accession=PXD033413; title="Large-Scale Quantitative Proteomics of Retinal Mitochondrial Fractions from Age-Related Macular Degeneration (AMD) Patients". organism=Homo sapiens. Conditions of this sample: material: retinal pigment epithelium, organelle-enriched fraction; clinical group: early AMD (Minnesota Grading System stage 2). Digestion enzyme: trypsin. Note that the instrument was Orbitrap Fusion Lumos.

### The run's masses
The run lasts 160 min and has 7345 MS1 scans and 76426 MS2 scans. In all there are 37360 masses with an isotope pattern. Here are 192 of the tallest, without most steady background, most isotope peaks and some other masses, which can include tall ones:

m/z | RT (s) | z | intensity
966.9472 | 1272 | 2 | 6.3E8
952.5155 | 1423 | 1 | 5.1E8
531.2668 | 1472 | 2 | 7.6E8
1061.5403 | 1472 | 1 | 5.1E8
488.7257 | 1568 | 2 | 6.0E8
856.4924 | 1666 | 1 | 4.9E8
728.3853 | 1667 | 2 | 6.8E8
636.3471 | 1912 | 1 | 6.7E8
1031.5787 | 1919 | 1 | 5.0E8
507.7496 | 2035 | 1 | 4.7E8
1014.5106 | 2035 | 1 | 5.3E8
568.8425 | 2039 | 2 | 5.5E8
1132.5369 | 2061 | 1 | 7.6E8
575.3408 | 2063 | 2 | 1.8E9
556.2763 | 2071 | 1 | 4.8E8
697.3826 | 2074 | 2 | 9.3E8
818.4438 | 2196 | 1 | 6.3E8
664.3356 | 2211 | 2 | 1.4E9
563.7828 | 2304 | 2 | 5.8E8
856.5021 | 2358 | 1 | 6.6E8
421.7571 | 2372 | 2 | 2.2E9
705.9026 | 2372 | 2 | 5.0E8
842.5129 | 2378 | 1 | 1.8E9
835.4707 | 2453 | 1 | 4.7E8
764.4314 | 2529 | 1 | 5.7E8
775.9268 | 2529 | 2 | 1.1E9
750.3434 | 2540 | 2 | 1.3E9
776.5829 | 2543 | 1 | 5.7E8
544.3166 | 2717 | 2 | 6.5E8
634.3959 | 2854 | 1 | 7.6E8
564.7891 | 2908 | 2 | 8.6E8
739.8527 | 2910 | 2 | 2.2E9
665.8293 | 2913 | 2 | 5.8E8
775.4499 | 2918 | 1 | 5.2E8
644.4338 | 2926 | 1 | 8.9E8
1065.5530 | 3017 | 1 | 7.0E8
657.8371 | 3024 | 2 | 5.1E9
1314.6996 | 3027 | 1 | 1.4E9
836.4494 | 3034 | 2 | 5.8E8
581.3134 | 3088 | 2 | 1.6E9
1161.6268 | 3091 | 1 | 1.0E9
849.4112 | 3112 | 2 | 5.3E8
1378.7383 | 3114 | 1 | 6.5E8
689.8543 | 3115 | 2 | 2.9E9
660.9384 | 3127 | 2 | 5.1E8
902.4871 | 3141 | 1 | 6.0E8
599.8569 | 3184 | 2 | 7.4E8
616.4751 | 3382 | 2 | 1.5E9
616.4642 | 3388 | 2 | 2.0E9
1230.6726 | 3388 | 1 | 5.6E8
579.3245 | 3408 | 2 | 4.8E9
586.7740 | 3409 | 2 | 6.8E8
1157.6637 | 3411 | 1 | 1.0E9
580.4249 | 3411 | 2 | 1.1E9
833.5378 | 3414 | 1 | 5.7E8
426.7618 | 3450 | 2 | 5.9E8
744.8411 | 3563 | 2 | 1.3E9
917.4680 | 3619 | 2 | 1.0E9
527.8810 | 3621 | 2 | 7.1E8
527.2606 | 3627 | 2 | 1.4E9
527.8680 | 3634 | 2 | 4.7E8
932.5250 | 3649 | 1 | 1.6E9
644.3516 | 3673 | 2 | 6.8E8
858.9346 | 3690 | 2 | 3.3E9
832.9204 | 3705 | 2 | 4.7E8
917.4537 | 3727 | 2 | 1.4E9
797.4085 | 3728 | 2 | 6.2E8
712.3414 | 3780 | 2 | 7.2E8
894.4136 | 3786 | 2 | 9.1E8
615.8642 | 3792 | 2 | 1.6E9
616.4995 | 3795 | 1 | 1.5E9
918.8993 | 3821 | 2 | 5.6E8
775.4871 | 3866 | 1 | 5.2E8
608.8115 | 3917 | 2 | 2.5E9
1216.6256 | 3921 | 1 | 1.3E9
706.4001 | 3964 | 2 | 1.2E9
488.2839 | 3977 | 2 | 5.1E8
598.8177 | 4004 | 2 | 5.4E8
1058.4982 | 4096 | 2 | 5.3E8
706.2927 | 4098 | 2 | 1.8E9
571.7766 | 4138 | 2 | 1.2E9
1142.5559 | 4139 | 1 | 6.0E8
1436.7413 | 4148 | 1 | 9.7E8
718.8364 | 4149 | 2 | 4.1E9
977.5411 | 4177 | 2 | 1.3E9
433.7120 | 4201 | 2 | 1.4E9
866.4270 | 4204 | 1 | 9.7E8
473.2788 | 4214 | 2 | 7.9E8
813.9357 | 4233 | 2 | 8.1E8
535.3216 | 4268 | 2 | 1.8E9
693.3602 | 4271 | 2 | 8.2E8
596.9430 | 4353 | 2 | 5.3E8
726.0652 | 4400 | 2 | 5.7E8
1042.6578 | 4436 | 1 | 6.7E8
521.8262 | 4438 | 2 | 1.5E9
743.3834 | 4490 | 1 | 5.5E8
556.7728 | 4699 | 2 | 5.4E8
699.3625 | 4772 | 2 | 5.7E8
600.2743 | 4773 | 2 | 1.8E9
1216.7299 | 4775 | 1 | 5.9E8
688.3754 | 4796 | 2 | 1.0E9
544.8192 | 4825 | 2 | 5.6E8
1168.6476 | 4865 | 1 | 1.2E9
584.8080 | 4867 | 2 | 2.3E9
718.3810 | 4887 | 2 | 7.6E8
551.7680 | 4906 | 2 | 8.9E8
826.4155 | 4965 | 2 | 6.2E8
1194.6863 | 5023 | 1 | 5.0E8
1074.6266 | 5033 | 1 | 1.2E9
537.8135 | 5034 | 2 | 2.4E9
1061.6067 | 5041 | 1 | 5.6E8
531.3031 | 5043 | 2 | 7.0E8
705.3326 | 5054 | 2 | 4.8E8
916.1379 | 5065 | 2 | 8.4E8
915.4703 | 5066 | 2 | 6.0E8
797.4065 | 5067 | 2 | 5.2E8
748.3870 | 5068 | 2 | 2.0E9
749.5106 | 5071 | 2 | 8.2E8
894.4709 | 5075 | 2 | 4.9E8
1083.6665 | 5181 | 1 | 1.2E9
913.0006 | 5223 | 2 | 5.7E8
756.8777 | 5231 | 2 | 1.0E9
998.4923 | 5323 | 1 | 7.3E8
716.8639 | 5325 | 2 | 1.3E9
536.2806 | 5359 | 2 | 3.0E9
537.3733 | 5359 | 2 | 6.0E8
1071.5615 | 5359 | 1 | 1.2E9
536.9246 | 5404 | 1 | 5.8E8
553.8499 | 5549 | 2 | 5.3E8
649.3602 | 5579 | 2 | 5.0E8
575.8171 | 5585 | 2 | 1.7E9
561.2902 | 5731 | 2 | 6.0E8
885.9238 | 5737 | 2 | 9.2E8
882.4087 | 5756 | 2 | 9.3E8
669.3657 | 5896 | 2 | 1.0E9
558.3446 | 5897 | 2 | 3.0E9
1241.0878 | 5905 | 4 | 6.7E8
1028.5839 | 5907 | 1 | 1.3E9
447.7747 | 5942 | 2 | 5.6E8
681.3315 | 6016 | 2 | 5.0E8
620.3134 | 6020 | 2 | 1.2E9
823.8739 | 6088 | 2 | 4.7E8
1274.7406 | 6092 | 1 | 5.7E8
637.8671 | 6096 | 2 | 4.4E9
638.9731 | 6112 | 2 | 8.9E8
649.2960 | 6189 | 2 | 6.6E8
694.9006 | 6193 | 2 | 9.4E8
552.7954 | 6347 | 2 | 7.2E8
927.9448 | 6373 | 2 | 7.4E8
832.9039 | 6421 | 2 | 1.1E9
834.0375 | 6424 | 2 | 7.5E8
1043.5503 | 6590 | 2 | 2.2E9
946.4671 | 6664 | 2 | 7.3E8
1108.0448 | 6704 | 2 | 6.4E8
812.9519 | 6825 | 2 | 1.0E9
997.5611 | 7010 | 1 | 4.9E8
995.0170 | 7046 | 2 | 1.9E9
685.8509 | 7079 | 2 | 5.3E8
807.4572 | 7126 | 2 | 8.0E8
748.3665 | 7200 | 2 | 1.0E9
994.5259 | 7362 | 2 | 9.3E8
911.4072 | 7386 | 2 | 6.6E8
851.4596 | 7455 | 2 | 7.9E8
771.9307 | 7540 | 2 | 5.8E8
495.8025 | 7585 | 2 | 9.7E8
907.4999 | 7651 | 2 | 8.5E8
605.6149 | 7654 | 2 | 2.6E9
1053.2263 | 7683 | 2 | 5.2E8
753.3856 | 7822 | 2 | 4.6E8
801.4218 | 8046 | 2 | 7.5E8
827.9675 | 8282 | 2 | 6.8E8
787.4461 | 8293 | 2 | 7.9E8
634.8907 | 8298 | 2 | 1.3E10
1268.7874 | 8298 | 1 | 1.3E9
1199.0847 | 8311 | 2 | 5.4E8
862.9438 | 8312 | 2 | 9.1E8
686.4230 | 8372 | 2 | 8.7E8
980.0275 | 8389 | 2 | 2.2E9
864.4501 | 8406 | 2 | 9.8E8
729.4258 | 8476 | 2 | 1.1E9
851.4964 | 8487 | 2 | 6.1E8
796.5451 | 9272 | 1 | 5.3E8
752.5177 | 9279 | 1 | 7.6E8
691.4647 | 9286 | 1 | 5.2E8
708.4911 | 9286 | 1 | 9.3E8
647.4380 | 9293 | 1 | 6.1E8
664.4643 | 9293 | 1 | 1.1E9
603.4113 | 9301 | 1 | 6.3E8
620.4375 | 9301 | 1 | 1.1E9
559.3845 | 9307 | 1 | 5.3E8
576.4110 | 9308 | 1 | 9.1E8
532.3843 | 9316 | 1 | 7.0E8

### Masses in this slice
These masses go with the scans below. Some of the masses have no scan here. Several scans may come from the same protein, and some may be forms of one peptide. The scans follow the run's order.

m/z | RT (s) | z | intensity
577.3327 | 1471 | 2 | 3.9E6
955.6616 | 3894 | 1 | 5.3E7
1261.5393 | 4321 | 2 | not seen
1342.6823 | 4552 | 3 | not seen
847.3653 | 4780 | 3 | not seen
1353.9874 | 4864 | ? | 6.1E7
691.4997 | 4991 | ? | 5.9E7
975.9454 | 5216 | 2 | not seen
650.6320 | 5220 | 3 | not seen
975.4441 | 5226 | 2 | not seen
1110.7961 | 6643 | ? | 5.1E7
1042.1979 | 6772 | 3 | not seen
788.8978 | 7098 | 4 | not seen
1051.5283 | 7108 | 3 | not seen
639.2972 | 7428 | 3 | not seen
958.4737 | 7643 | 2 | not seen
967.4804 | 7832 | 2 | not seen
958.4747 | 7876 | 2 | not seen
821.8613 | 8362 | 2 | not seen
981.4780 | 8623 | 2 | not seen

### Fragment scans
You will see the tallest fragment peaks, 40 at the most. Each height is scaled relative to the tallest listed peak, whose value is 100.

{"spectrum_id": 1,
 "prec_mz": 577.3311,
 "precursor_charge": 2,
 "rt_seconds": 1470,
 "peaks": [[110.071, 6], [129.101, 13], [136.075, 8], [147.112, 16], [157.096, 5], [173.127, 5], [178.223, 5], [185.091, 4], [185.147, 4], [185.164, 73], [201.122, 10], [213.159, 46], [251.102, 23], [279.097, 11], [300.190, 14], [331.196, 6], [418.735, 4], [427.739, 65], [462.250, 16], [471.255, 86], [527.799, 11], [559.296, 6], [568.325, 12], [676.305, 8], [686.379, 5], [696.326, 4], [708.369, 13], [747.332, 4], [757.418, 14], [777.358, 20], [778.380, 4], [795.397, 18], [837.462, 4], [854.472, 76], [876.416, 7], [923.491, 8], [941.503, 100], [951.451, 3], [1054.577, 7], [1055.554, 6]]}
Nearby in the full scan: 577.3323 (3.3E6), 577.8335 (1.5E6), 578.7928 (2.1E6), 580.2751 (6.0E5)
Proposed sequence: VLSPAD[Dehydrated]KTNVK - 65%; alternatively VLSPADKT[Dehydrated]NVK - 20%
What each peak is, assuming the first:
129.10 y1-18
147.11 y1
157.10 int(SP-28)
173.13 int(LS-28)
185.09 int(SP)
185.16 a2
201.12 int(LS)
213.16 b2
300.19 b3
418.74 y8-18^2
427.74 y8^2
462.25 y9-18^2
471.26 y9^2
527.80 y10^2
568.33 prec-18^2
686.38 y6
757.42 y7
854.47 y8
923.49 y9-18
941.50 y9
1054.58 y10

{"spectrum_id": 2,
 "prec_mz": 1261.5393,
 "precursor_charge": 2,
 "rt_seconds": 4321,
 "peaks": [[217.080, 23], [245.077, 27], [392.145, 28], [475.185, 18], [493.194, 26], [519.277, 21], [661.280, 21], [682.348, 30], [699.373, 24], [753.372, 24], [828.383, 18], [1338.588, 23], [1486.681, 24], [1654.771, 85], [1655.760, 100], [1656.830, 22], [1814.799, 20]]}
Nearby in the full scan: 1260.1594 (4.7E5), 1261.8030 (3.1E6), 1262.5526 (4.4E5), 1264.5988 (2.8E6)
Proposed sequence: DEFTNTC[Carbamidomethyl]PAD[Dehydrated]QEIEHAYSDVAK - 30%
What each peak is:
217.08 a2
245.08 b2
392.15 b3
475.19 b4-18
493.19 b4
519.28 y5
753.37 y7
1486.68 y13
1654.77 y15
1655.76 y15 iso1
1814.80 y16

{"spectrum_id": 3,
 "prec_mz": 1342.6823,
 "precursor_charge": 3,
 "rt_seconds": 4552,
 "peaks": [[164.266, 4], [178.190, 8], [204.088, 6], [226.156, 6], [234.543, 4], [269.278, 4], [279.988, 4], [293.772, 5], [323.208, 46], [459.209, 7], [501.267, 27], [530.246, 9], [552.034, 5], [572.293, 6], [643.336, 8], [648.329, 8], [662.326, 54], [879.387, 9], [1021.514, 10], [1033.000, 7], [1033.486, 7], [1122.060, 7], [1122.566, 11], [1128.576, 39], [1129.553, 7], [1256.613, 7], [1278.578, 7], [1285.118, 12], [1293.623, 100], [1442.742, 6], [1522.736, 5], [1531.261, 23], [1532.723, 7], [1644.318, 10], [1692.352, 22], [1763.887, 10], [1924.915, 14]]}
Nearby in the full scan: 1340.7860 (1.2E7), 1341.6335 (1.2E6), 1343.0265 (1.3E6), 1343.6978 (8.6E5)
Proposed sequence: LTDELAPPKPPLPEGEVPPPRPPPPEEKDEEFPEQK - 60%
What each peak is:
323.21 int(PPK)
459.21 b4
501.27 y4
572.29 b5
643.34 b6
648.33 y5
1122.06 y19^2
1122.57 y19^2 iso1
1278.58 y10
1522.74 y27-17^2
1531.26 y27^2
1692.35 y30^2

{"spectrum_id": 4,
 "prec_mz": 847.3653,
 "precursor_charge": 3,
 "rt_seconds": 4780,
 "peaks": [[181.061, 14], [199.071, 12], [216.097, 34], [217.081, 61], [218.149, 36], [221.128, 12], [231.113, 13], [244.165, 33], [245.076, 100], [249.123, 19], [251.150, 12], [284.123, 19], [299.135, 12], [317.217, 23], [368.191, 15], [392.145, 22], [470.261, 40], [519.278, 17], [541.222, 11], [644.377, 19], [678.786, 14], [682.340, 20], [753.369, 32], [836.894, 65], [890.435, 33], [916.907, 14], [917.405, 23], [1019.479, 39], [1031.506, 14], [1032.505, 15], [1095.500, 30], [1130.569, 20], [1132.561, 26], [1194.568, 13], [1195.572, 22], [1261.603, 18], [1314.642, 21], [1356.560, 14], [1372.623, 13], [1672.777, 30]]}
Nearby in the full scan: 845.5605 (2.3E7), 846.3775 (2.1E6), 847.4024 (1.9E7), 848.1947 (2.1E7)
Proposed sequence: DEFTNTC[Carbamidomethyl]PADQEIEHAYSDVAK - 99%
What each peak is:
216.10 int(TN)
217.08 a2
218.15 y2
221.13 int(FT-28)
231.11 int(FT-18)
245.08 b2
249.12 int(FT)
284.12 int(PAD)
317.22 y3
392.15 b3
519.28 y5
541.22 int(PADQE)
682.34 y6
753.37 y7
836.89 y15^2
890.44 y8
916.91 y16^2
917.41 y16^2 iso1
1019.48 y9
1132.56 y10
1261.60 y11
1672.78 y15

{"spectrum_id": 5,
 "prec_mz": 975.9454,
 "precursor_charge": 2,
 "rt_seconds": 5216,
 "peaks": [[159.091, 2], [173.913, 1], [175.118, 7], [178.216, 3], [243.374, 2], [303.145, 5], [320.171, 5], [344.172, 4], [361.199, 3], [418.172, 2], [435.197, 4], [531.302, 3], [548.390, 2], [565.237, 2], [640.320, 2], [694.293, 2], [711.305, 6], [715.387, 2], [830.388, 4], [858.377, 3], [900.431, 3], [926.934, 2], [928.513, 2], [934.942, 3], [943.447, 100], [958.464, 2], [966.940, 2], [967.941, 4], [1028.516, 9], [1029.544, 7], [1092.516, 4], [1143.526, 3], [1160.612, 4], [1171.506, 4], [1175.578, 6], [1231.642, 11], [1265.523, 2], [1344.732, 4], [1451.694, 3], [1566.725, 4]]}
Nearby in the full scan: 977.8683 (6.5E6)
Proposed sequence: YRDFEFPSEM[Oxidation]TGIWR isolated at M+1 - 99%
What each peak is:
159.09 W immonium
175.12 y1
303.15 b2-17
320.17 b2
344.17 y2-17
361.20 y2
418.17 b3-17
435.20 b3
531.30 y4
565.24 b4-17
711.31 b5
715.39 y6-64
858.38 b6
943.45 prec-64^2
1028.52 y9-64
1092.52 y9
1171.51 b9
1175.58 y10-64
1451.69 y12-64
1566.73 y13-64

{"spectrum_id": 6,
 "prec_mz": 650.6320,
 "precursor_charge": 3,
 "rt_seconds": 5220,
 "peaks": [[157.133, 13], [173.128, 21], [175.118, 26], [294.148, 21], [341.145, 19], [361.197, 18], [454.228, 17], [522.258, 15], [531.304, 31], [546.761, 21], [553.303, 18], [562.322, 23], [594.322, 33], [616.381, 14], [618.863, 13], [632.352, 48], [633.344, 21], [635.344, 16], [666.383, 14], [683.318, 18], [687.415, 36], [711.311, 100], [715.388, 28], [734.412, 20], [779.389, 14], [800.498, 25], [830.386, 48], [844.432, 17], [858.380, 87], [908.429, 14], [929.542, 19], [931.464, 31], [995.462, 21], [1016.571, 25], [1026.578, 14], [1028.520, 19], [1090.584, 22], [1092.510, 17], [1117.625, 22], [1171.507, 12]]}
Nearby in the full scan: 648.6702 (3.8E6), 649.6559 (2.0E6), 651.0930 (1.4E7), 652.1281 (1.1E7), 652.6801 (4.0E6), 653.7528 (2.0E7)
Proposed sequence: YRDFEFPSEM[Oxidation]TGIWR - 99%
What each peak is:
175.12 y1
361.20 y2
531.30 y4
546.76 y9^2
632.35 y5
683.32 a5
711.31 b5
715.39 y6-64
779.39 y6
830.39 a6
844.43 y7-64
858.38 b6
908.43 y7
931.46 y8-64
995.46 y8
1028.52 y9-64
1092.51 y9
1171.51 b9
Probable second peptide in the scan: IPDQLVILDM[Oxidation]K, 2+, precursor 650.86. Ions: y2 294.15, b4 454.23, y4 522.26, y5 635.34, b6 666.38, y6 734.41, y9 1090.58

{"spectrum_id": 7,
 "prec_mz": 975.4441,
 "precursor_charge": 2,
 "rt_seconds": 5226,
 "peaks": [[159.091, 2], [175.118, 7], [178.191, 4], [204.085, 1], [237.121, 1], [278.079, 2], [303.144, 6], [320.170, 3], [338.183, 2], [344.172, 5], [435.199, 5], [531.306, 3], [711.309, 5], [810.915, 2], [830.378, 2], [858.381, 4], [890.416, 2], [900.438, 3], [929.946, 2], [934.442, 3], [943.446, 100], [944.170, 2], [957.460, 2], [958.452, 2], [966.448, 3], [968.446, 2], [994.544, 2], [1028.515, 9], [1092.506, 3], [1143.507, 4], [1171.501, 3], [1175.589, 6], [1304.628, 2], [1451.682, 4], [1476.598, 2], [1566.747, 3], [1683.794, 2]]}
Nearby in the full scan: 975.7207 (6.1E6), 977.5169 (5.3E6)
Same neutral mass as scan 6, in a different charge state and at about the same time. The peaks in common include that scan's b5, b6, b9, y1, y4 and y9.
Proposed sequence: YRDFEFPSEM[Oxidation]TGIWR - 99%
What each peak is:
159.09 W immonium
175.12 y1
303.14 b2-17
320.17 b2
344.17 y2-17
435.20 b3
531.31 y4
711.31 b5
830.38 a6
858.38 b6
890.42 y7-18
943.45 prec-64^2
966.45 prec-18^2
1028.52 y9-64
1092.51 y9
1143.51 a9
1171.50 b9
1175.59 y10-64
1304.63 y11-64
1451.68 y12-64
1476.60 b12

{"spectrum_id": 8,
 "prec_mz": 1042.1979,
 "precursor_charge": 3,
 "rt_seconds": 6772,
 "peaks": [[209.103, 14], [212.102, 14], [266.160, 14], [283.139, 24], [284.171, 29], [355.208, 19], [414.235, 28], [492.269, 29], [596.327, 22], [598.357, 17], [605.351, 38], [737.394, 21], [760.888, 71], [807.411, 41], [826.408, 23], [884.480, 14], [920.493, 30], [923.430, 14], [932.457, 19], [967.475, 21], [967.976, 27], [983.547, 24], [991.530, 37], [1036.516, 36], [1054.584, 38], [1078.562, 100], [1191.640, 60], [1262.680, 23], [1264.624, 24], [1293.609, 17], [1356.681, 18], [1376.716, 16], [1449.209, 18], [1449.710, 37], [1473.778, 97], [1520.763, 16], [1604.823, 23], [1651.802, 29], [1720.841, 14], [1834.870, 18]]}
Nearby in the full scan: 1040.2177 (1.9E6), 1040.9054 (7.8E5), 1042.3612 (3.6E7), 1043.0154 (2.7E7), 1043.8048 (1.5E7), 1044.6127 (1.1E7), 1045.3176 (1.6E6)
Proposed sequence: KVADALTNAVAHVDDMPNALSALSDLHAHK - 99%
What each peak is:
209.10 int(AH)
212.10 int(PN)
266.16 y2-18
283.14 int(PNA)
284.17 y2
355.21 y3
414.24 b4
492.27 y4
596.33 b12^2
598.36 b6
605.35 y5
737.39 y14^2
760.89 b15^2
807.41 y7
826.41 b16^2
884.48 b9
920.49 y8
967.48 b19^2
967.98 b19^2 iso1
983.55 b10
991.53 y9
1036.52 prec-17^3
1054.58 b11
1078.56 y10
1191.64 b12
1262.68 y12
1376.72 y13
1449.21 y28^2
1449.71 y28^2 iso1
1473.78 y14
1520.76 b15
1604.82 y15
1651.80 b16
1834.87 y17

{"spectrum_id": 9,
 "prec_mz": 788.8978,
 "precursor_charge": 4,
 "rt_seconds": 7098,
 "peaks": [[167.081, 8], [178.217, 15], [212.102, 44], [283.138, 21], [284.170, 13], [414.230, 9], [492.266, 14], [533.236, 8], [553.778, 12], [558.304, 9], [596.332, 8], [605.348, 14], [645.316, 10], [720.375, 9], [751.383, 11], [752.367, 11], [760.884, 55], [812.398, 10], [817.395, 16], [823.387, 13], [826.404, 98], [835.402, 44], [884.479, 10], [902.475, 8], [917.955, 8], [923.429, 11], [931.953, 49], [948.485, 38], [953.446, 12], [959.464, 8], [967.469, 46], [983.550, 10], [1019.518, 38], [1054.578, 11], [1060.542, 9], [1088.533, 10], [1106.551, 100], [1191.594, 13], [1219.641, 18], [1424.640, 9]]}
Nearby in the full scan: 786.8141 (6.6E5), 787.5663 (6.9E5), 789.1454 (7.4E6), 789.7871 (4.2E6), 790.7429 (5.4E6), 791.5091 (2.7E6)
Against scan 8, the neutral mass is about 27.99 Da heavier. Recurring here: scan 8's b10, b11, b15^2, b16^2, b19^2, y2, y4 and y5. Moved by the same mass, divided by the ion's charge: scan 8's y7 to 835.40, y8 to 948.49, y9 to 1019.52, y10 to 1106.55, y14^2 to 751.38.
Proposed sequence: KVADALTNAVAHVDDMPNALSALS[Formyl]DLHAHK - 90%
What each peak is:
212.10 int(PN)
283.14 int(PNA)
284.17 y2
414.23 b4
492.27 y4
553.78 y10^2
605.35 y5
645.32 b19^3
720.38 y6
751.38 y14^2
752.37 b15-17^2
760.88 b15^2
817.40 y7-18
826.40 b16^2
835.40 y7
884.48 b9
931.95 b18^2
948.49 y8
967.47 b19^2
983.55 b10
1019.52 y9
1054.58 b11
1088.53 y10-18
1106.55 y10
1219.64 y11

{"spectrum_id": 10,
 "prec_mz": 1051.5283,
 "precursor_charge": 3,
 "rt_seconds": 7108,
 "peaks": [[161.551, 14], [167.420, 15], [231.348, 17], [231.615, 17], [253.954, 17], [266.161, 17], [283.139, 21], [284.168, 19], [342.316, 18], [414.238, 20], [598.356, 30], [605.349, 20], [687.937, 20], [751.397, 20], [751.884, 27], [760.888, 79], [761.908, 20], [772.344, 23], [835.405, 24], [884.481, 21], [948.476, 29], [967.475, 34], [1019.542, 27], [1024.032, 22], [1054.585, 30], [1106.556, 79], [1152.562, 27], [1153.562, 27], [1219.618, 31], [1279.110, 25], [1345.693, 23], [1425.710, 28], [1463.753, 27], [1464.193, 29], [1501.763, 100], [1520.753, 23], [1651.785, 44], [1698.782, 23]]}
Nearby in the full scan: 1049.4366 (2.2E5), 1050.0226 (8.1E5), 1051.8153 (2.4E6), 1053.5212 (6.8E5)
Proposed sequence: KVADALTNAVAHVDDMPNALSALS[Formyl]DLHAHK - 40%
What each peak is:
266.16 y2-18
283.14 int(PNA)
284.17 y2
414.24 b4
598.36 b6
605.35 y5
751.40 y14^2
751.88 b15-18^2
760.89 b15^2
835.41 y7
884.48 b9
948.48 y8
967.48 b19^2
1019.54 y9
1024.03 b20^2
1054.59 b11
1106.56 y10
1501.76 y14
1520.75 b15
1651.79 b16

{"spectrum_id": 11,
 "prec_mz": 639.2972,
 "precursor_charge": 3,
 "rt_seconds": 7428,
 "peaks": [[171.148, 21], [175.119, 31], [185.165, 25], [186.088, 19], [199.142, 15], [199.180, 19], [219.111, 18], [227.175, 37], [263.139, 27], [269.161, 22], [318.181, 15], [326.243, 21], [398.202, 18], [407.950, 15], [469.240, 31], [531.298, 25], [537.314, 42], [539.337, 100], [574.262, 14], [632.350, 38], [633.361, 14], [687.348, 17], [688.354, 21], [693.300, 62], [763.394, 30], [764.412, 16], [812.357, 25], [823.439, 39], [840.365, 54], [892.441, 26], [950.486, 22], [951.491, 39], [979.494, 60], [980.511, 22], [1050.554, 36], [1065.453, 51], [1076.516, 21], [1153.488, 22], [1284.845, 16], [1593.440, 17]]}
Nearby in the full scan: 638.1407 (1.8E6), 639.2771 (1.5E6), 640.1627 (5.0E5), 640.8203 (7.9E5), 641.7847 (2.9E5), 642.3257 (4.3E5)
Compared with scan 6, this peptide measures about 34.00 Da lighter. The peaks in common include that scan's y1, y4 and y5.
Proposed sequence: YRD[Dehydrated]FEFPSEMTGIWR - 75%; alternatively YRDFE[Dehydrated]FPSEMTGIWR - 10%
What each peak is, assuming the first:
175.12 y1
531.30 y4
632.35 y5
693.30 b5
763.39 y6
840.37 b6
892.44 y7
1076.52 y9
1153.49 b9

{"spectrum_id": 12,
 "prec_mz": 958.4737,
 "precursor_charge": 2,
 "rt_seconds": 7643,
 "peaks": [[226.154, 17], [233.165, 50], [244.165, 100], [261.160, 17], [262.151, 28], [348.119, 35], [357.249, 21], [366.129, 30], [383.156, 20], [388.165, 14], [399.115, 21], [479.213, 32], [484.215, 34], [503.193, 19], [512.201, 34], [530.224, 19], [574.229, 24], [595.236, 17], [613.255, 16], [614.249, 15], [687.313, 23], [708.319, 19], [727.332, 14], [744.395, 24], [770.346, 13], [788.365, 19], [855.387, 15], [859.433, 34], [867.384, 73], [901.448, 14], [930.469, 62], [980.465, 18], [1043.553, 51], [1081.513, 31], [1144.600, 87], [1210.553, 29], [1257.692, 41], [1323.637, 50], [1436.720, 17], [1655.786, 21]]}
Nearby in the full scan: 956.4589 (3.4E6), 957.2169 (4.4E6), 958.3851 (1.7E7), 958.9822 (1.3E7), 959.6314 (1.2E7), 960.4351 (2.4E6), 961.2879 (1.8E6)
Proposed sequence: FLD[Dehydrated]GDELTLADC[Carbamidomethyl]NLLPK - 45%; alternatively FLDGD[Dehydrated]ELTLADC[Carbamidomethyl]NLLPK - 45%
What each peak is, assuming the first:
226.15 y2-18
233.17 a2
244.17 y2
261.16 b2
357.25 y3
383.16 int(LD[Dehydrated]GD)
388.17 int(C[Carbamidomethyl]NL)
399.12 int(D[Dehydrated]GDE)
503.19 int(DC[Carbamidomethyl]NL)
530.22 b5
855.39 b8-18
859.43 y7
930.47 y8
1043.55 y9
1144.60 y10
1257.69 y11
1655.79 y15

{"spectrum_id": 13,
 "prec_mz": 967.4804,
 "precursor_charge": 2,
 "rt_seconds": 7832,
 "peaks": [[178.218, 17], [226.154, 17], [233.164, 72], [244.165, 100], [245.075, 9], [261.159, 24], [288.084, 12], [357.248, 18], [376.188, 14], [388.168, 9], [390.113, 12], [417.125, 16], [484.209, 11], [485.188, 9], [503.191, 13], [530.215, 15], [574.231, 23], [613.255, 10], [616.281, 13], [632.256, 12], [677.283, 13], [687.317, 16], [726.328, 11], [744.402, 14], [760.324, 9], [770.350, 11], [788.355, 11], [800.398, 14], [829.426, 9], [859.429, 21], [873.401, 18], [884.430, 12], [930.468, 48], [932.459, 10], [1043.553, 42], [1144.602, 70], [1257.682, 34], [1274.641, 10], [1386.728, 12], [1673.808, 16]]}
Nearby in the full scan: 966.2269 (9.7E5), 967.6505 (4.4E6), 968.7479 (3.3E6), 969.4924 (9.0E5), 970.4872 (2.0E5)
Proposed sequence: FLDGDELTLADC[Carbamidomethyl]NLLPK - 99%
What each peak is:
226.15 y2-18
233.16 a2
244.17 y2
245.08 int(DE)
261.16 b2
288.08 int(DGD)
357.25 y3
376.19 b3
417.13 int(DGDE)
503.19 int(DC[Carbamidomethyl]NL)
677.28 b6
744.40 y6
859.43 y7
873.40 b8-18
930.47 y8
1043.55 y9
1144.60 y10
1257.68 y11
1386.73 y12
1673.81 y15

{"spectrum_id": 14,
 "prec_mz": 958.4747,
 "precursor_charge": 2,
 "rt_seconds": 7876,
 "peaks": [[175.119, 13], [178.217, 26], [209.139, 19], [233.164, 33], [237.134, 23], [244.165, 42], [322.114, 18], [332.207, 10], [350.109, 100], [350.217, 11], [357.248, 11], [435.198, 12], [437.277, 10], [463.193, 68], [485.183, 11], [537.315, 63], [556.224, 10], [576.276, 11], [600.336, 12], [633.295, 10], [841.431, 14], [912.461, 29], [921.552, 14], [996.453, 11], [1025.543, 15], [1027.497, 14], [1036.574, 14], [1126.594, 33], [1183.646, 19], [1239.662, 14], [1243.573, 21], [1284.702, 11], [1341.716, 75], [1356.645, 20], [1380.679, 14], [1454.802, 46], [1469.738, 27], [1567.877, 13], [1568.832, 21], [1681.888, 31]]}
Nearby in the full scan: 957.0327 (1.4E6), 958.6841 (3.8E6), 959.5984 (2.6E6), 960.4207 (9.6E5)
Proposed sequence: FLDGDELTLAD[Dehydrated]C[Carbamidomethyl]NLLPK - 40%
What each peak is:
233.16 a2
244.17 y2
357.25 y3
841.43 y7
912.46 y8
1025.54 y9
1126.59 y10
1239.66 y11

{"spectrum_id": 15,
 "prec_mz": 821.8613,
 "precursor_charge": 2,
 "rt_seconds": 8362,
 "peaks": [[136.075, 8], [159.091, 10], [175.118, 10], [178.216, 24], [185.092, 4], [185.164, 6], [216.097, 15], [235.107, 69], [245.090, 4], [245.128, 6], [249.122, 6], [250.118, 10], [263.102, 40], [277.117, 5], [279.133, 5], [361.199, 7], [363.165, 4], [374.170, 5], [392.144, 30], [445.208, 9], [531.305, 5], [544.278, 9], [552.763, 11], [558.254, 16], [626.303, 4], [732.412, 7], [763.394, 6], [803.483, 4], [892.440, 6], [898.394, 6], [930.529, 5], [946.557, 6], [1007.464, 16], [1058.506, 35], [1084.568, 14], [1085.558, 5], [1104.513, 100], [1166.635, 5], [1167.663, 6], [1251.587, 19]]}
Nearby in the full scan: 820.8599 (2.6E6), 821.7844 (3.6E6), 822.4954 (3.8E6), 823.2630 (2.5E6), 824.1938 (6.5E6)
Against scan 6, this peptide measures about 307.17 Da lighter. Shared peaks include scan 6's y1, y2 and y4.
Proposed sequence: DFEFPS[Formyl]EMTGIWR - 90%
What each peak is:
159.09 W immonium
175.12 y1
235.11 a2
245.09 b2-18
245.13 int(FP)
249.12 int(FE-28)
263.10 b2
277.12 int(FE)
361.20 y2
374.17 int(EFP)
392.14 b3
531.31 y4
552.76 y9^2
626.30 y10^2
763.39 y6
892.44 y7
1007.46 y8
1104.51 y9
1251.59 y10

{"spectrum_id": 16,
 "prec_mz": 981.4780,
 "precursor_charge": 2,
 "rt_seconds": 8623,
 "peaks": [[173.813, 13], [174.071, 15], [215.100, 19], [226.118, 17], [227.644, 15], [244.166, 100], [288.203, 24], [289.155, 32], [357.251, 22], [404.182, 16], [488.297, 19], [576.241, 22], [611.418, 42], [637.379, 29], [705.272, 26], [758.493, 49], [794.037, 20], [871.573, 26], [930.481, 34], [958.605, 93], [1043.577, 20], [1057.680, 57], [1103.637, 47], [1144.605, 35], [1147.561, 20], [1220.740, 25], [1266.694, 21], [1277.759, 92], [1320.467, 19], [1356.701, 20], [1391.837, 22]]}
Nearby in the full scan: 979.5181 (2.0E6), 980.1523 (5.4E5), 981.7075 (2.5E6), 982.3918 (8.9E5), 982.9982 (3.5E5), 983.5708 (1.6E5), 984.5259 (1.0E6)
Against scan 13, this peptide measures about 28.00 Da heavier. Recurring here: scan 13's y2, y3, y8 and y10. Moved by the same mass: that scan's b2 to 289.16, b3 to 404.18, b6 to 705.27.
Proposed sequence: [Formyl]-FLDGDELTLADC[Carbamidomethyl]NLLPK - 90%
What each peak is:
244.17 y2
289.16 b2
357.25 y3
404.18 b3
705.27 b6
930.48 y8
1144.61 y10

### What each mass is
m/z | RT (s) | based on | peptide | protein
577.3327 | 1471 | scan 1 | VLSPAD[Dehydrated]KTNVK (site uncertain) | HBA1 (or a close relative)
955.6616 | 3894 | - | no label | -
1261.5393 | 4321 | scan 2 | DEFTNTC[Carbamidomethyl]PAD[Dehydrated]QEIEHAYSDVAK (only a guess) | CLIC6, if the peptide is right
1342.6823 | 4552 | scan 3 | LTDELAPPKPPLPEGEVPPPRPPPPEEKDEEFPEQK (uncertain) | VCL, if the peptide is right
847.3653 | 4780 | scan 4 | DEFTNTC[Carbamidomethyl]PADQEIEHAYSDVAK | CLIC6
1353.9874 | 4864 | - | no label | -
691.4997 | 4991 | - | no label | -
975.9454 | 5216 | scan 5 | YRDFEFPSEM[Oxidation]TGIWR isolated at M+1 | CLIC6
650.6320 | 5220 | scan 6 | YRDFEFPSEM[Oxidation]TGIWR | CLIC6
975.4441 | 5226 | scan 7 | YRDFEFPSEM[Oxidation]TGIWR | CLIC6
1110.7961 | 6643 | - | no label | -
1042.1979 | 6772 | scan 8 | KVADALTNAVAHVDDMPNALSALSDLHAHK | HBA1 (or a close relative)
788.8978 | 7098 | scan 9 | KVADALTNAVAHVDDMPNALSALS[Formyl]DLHAHK | HBA1 (or a close relative)
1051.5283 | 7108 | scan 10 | KVADALTNAVAHVDDMPNALSALS[Formyl]DLHAHK (only a guess) | HBA1 (or a close relative), if the peptide is right
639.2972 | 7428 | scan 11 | YRD[Dehydrated]FEFPSEMTGIWR (site uncertain) | CLIC6
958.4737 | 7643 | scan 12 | FLD[Dehydrated]GDELTLADC[Carbamidomethyl]NLLPK (site uncertain) | CLIC6 (or a close relative)
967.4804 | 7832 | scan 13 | FLDGDELTLADC[Carbamidomethyl]NLLPK | CLIC6 (or a close relative)
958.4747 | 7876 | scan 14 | FLDGDELTLAD[Dehydrated]C[Carbamidomethyl]NLLPK (only a guess) | CLIC6 (or a close relative), if the peptide is right
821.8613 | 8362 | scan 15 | DFEFPS[Formyl]EMTGIWR | CLIC6
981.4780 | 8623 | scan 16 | [Formyl]-FLDGDELTLADC[Carbamidomethyl]NLLPK | CLIC6 (or a close relative)

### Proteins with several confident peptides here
- Scans 1, 8 and 9: 2 peptides of Hemoglobin subunit alpha (HBA1, P69905). These scans cover residues 2-12 and 62-91 of its 142 residues. Scan 10 may belong here too.
- Scans 4, 5, 6, 7, 11, 12, 13, 15 and 16: 4 peptides of Chloride intracellular channel protein 6 (CLIC6, Q96NY7). These scans cover residues 630-646, 657-671 and 680-701 of its 704 residues. 1 of the peptides could also come from a close relative. Scans 2 and 14 may belong here too.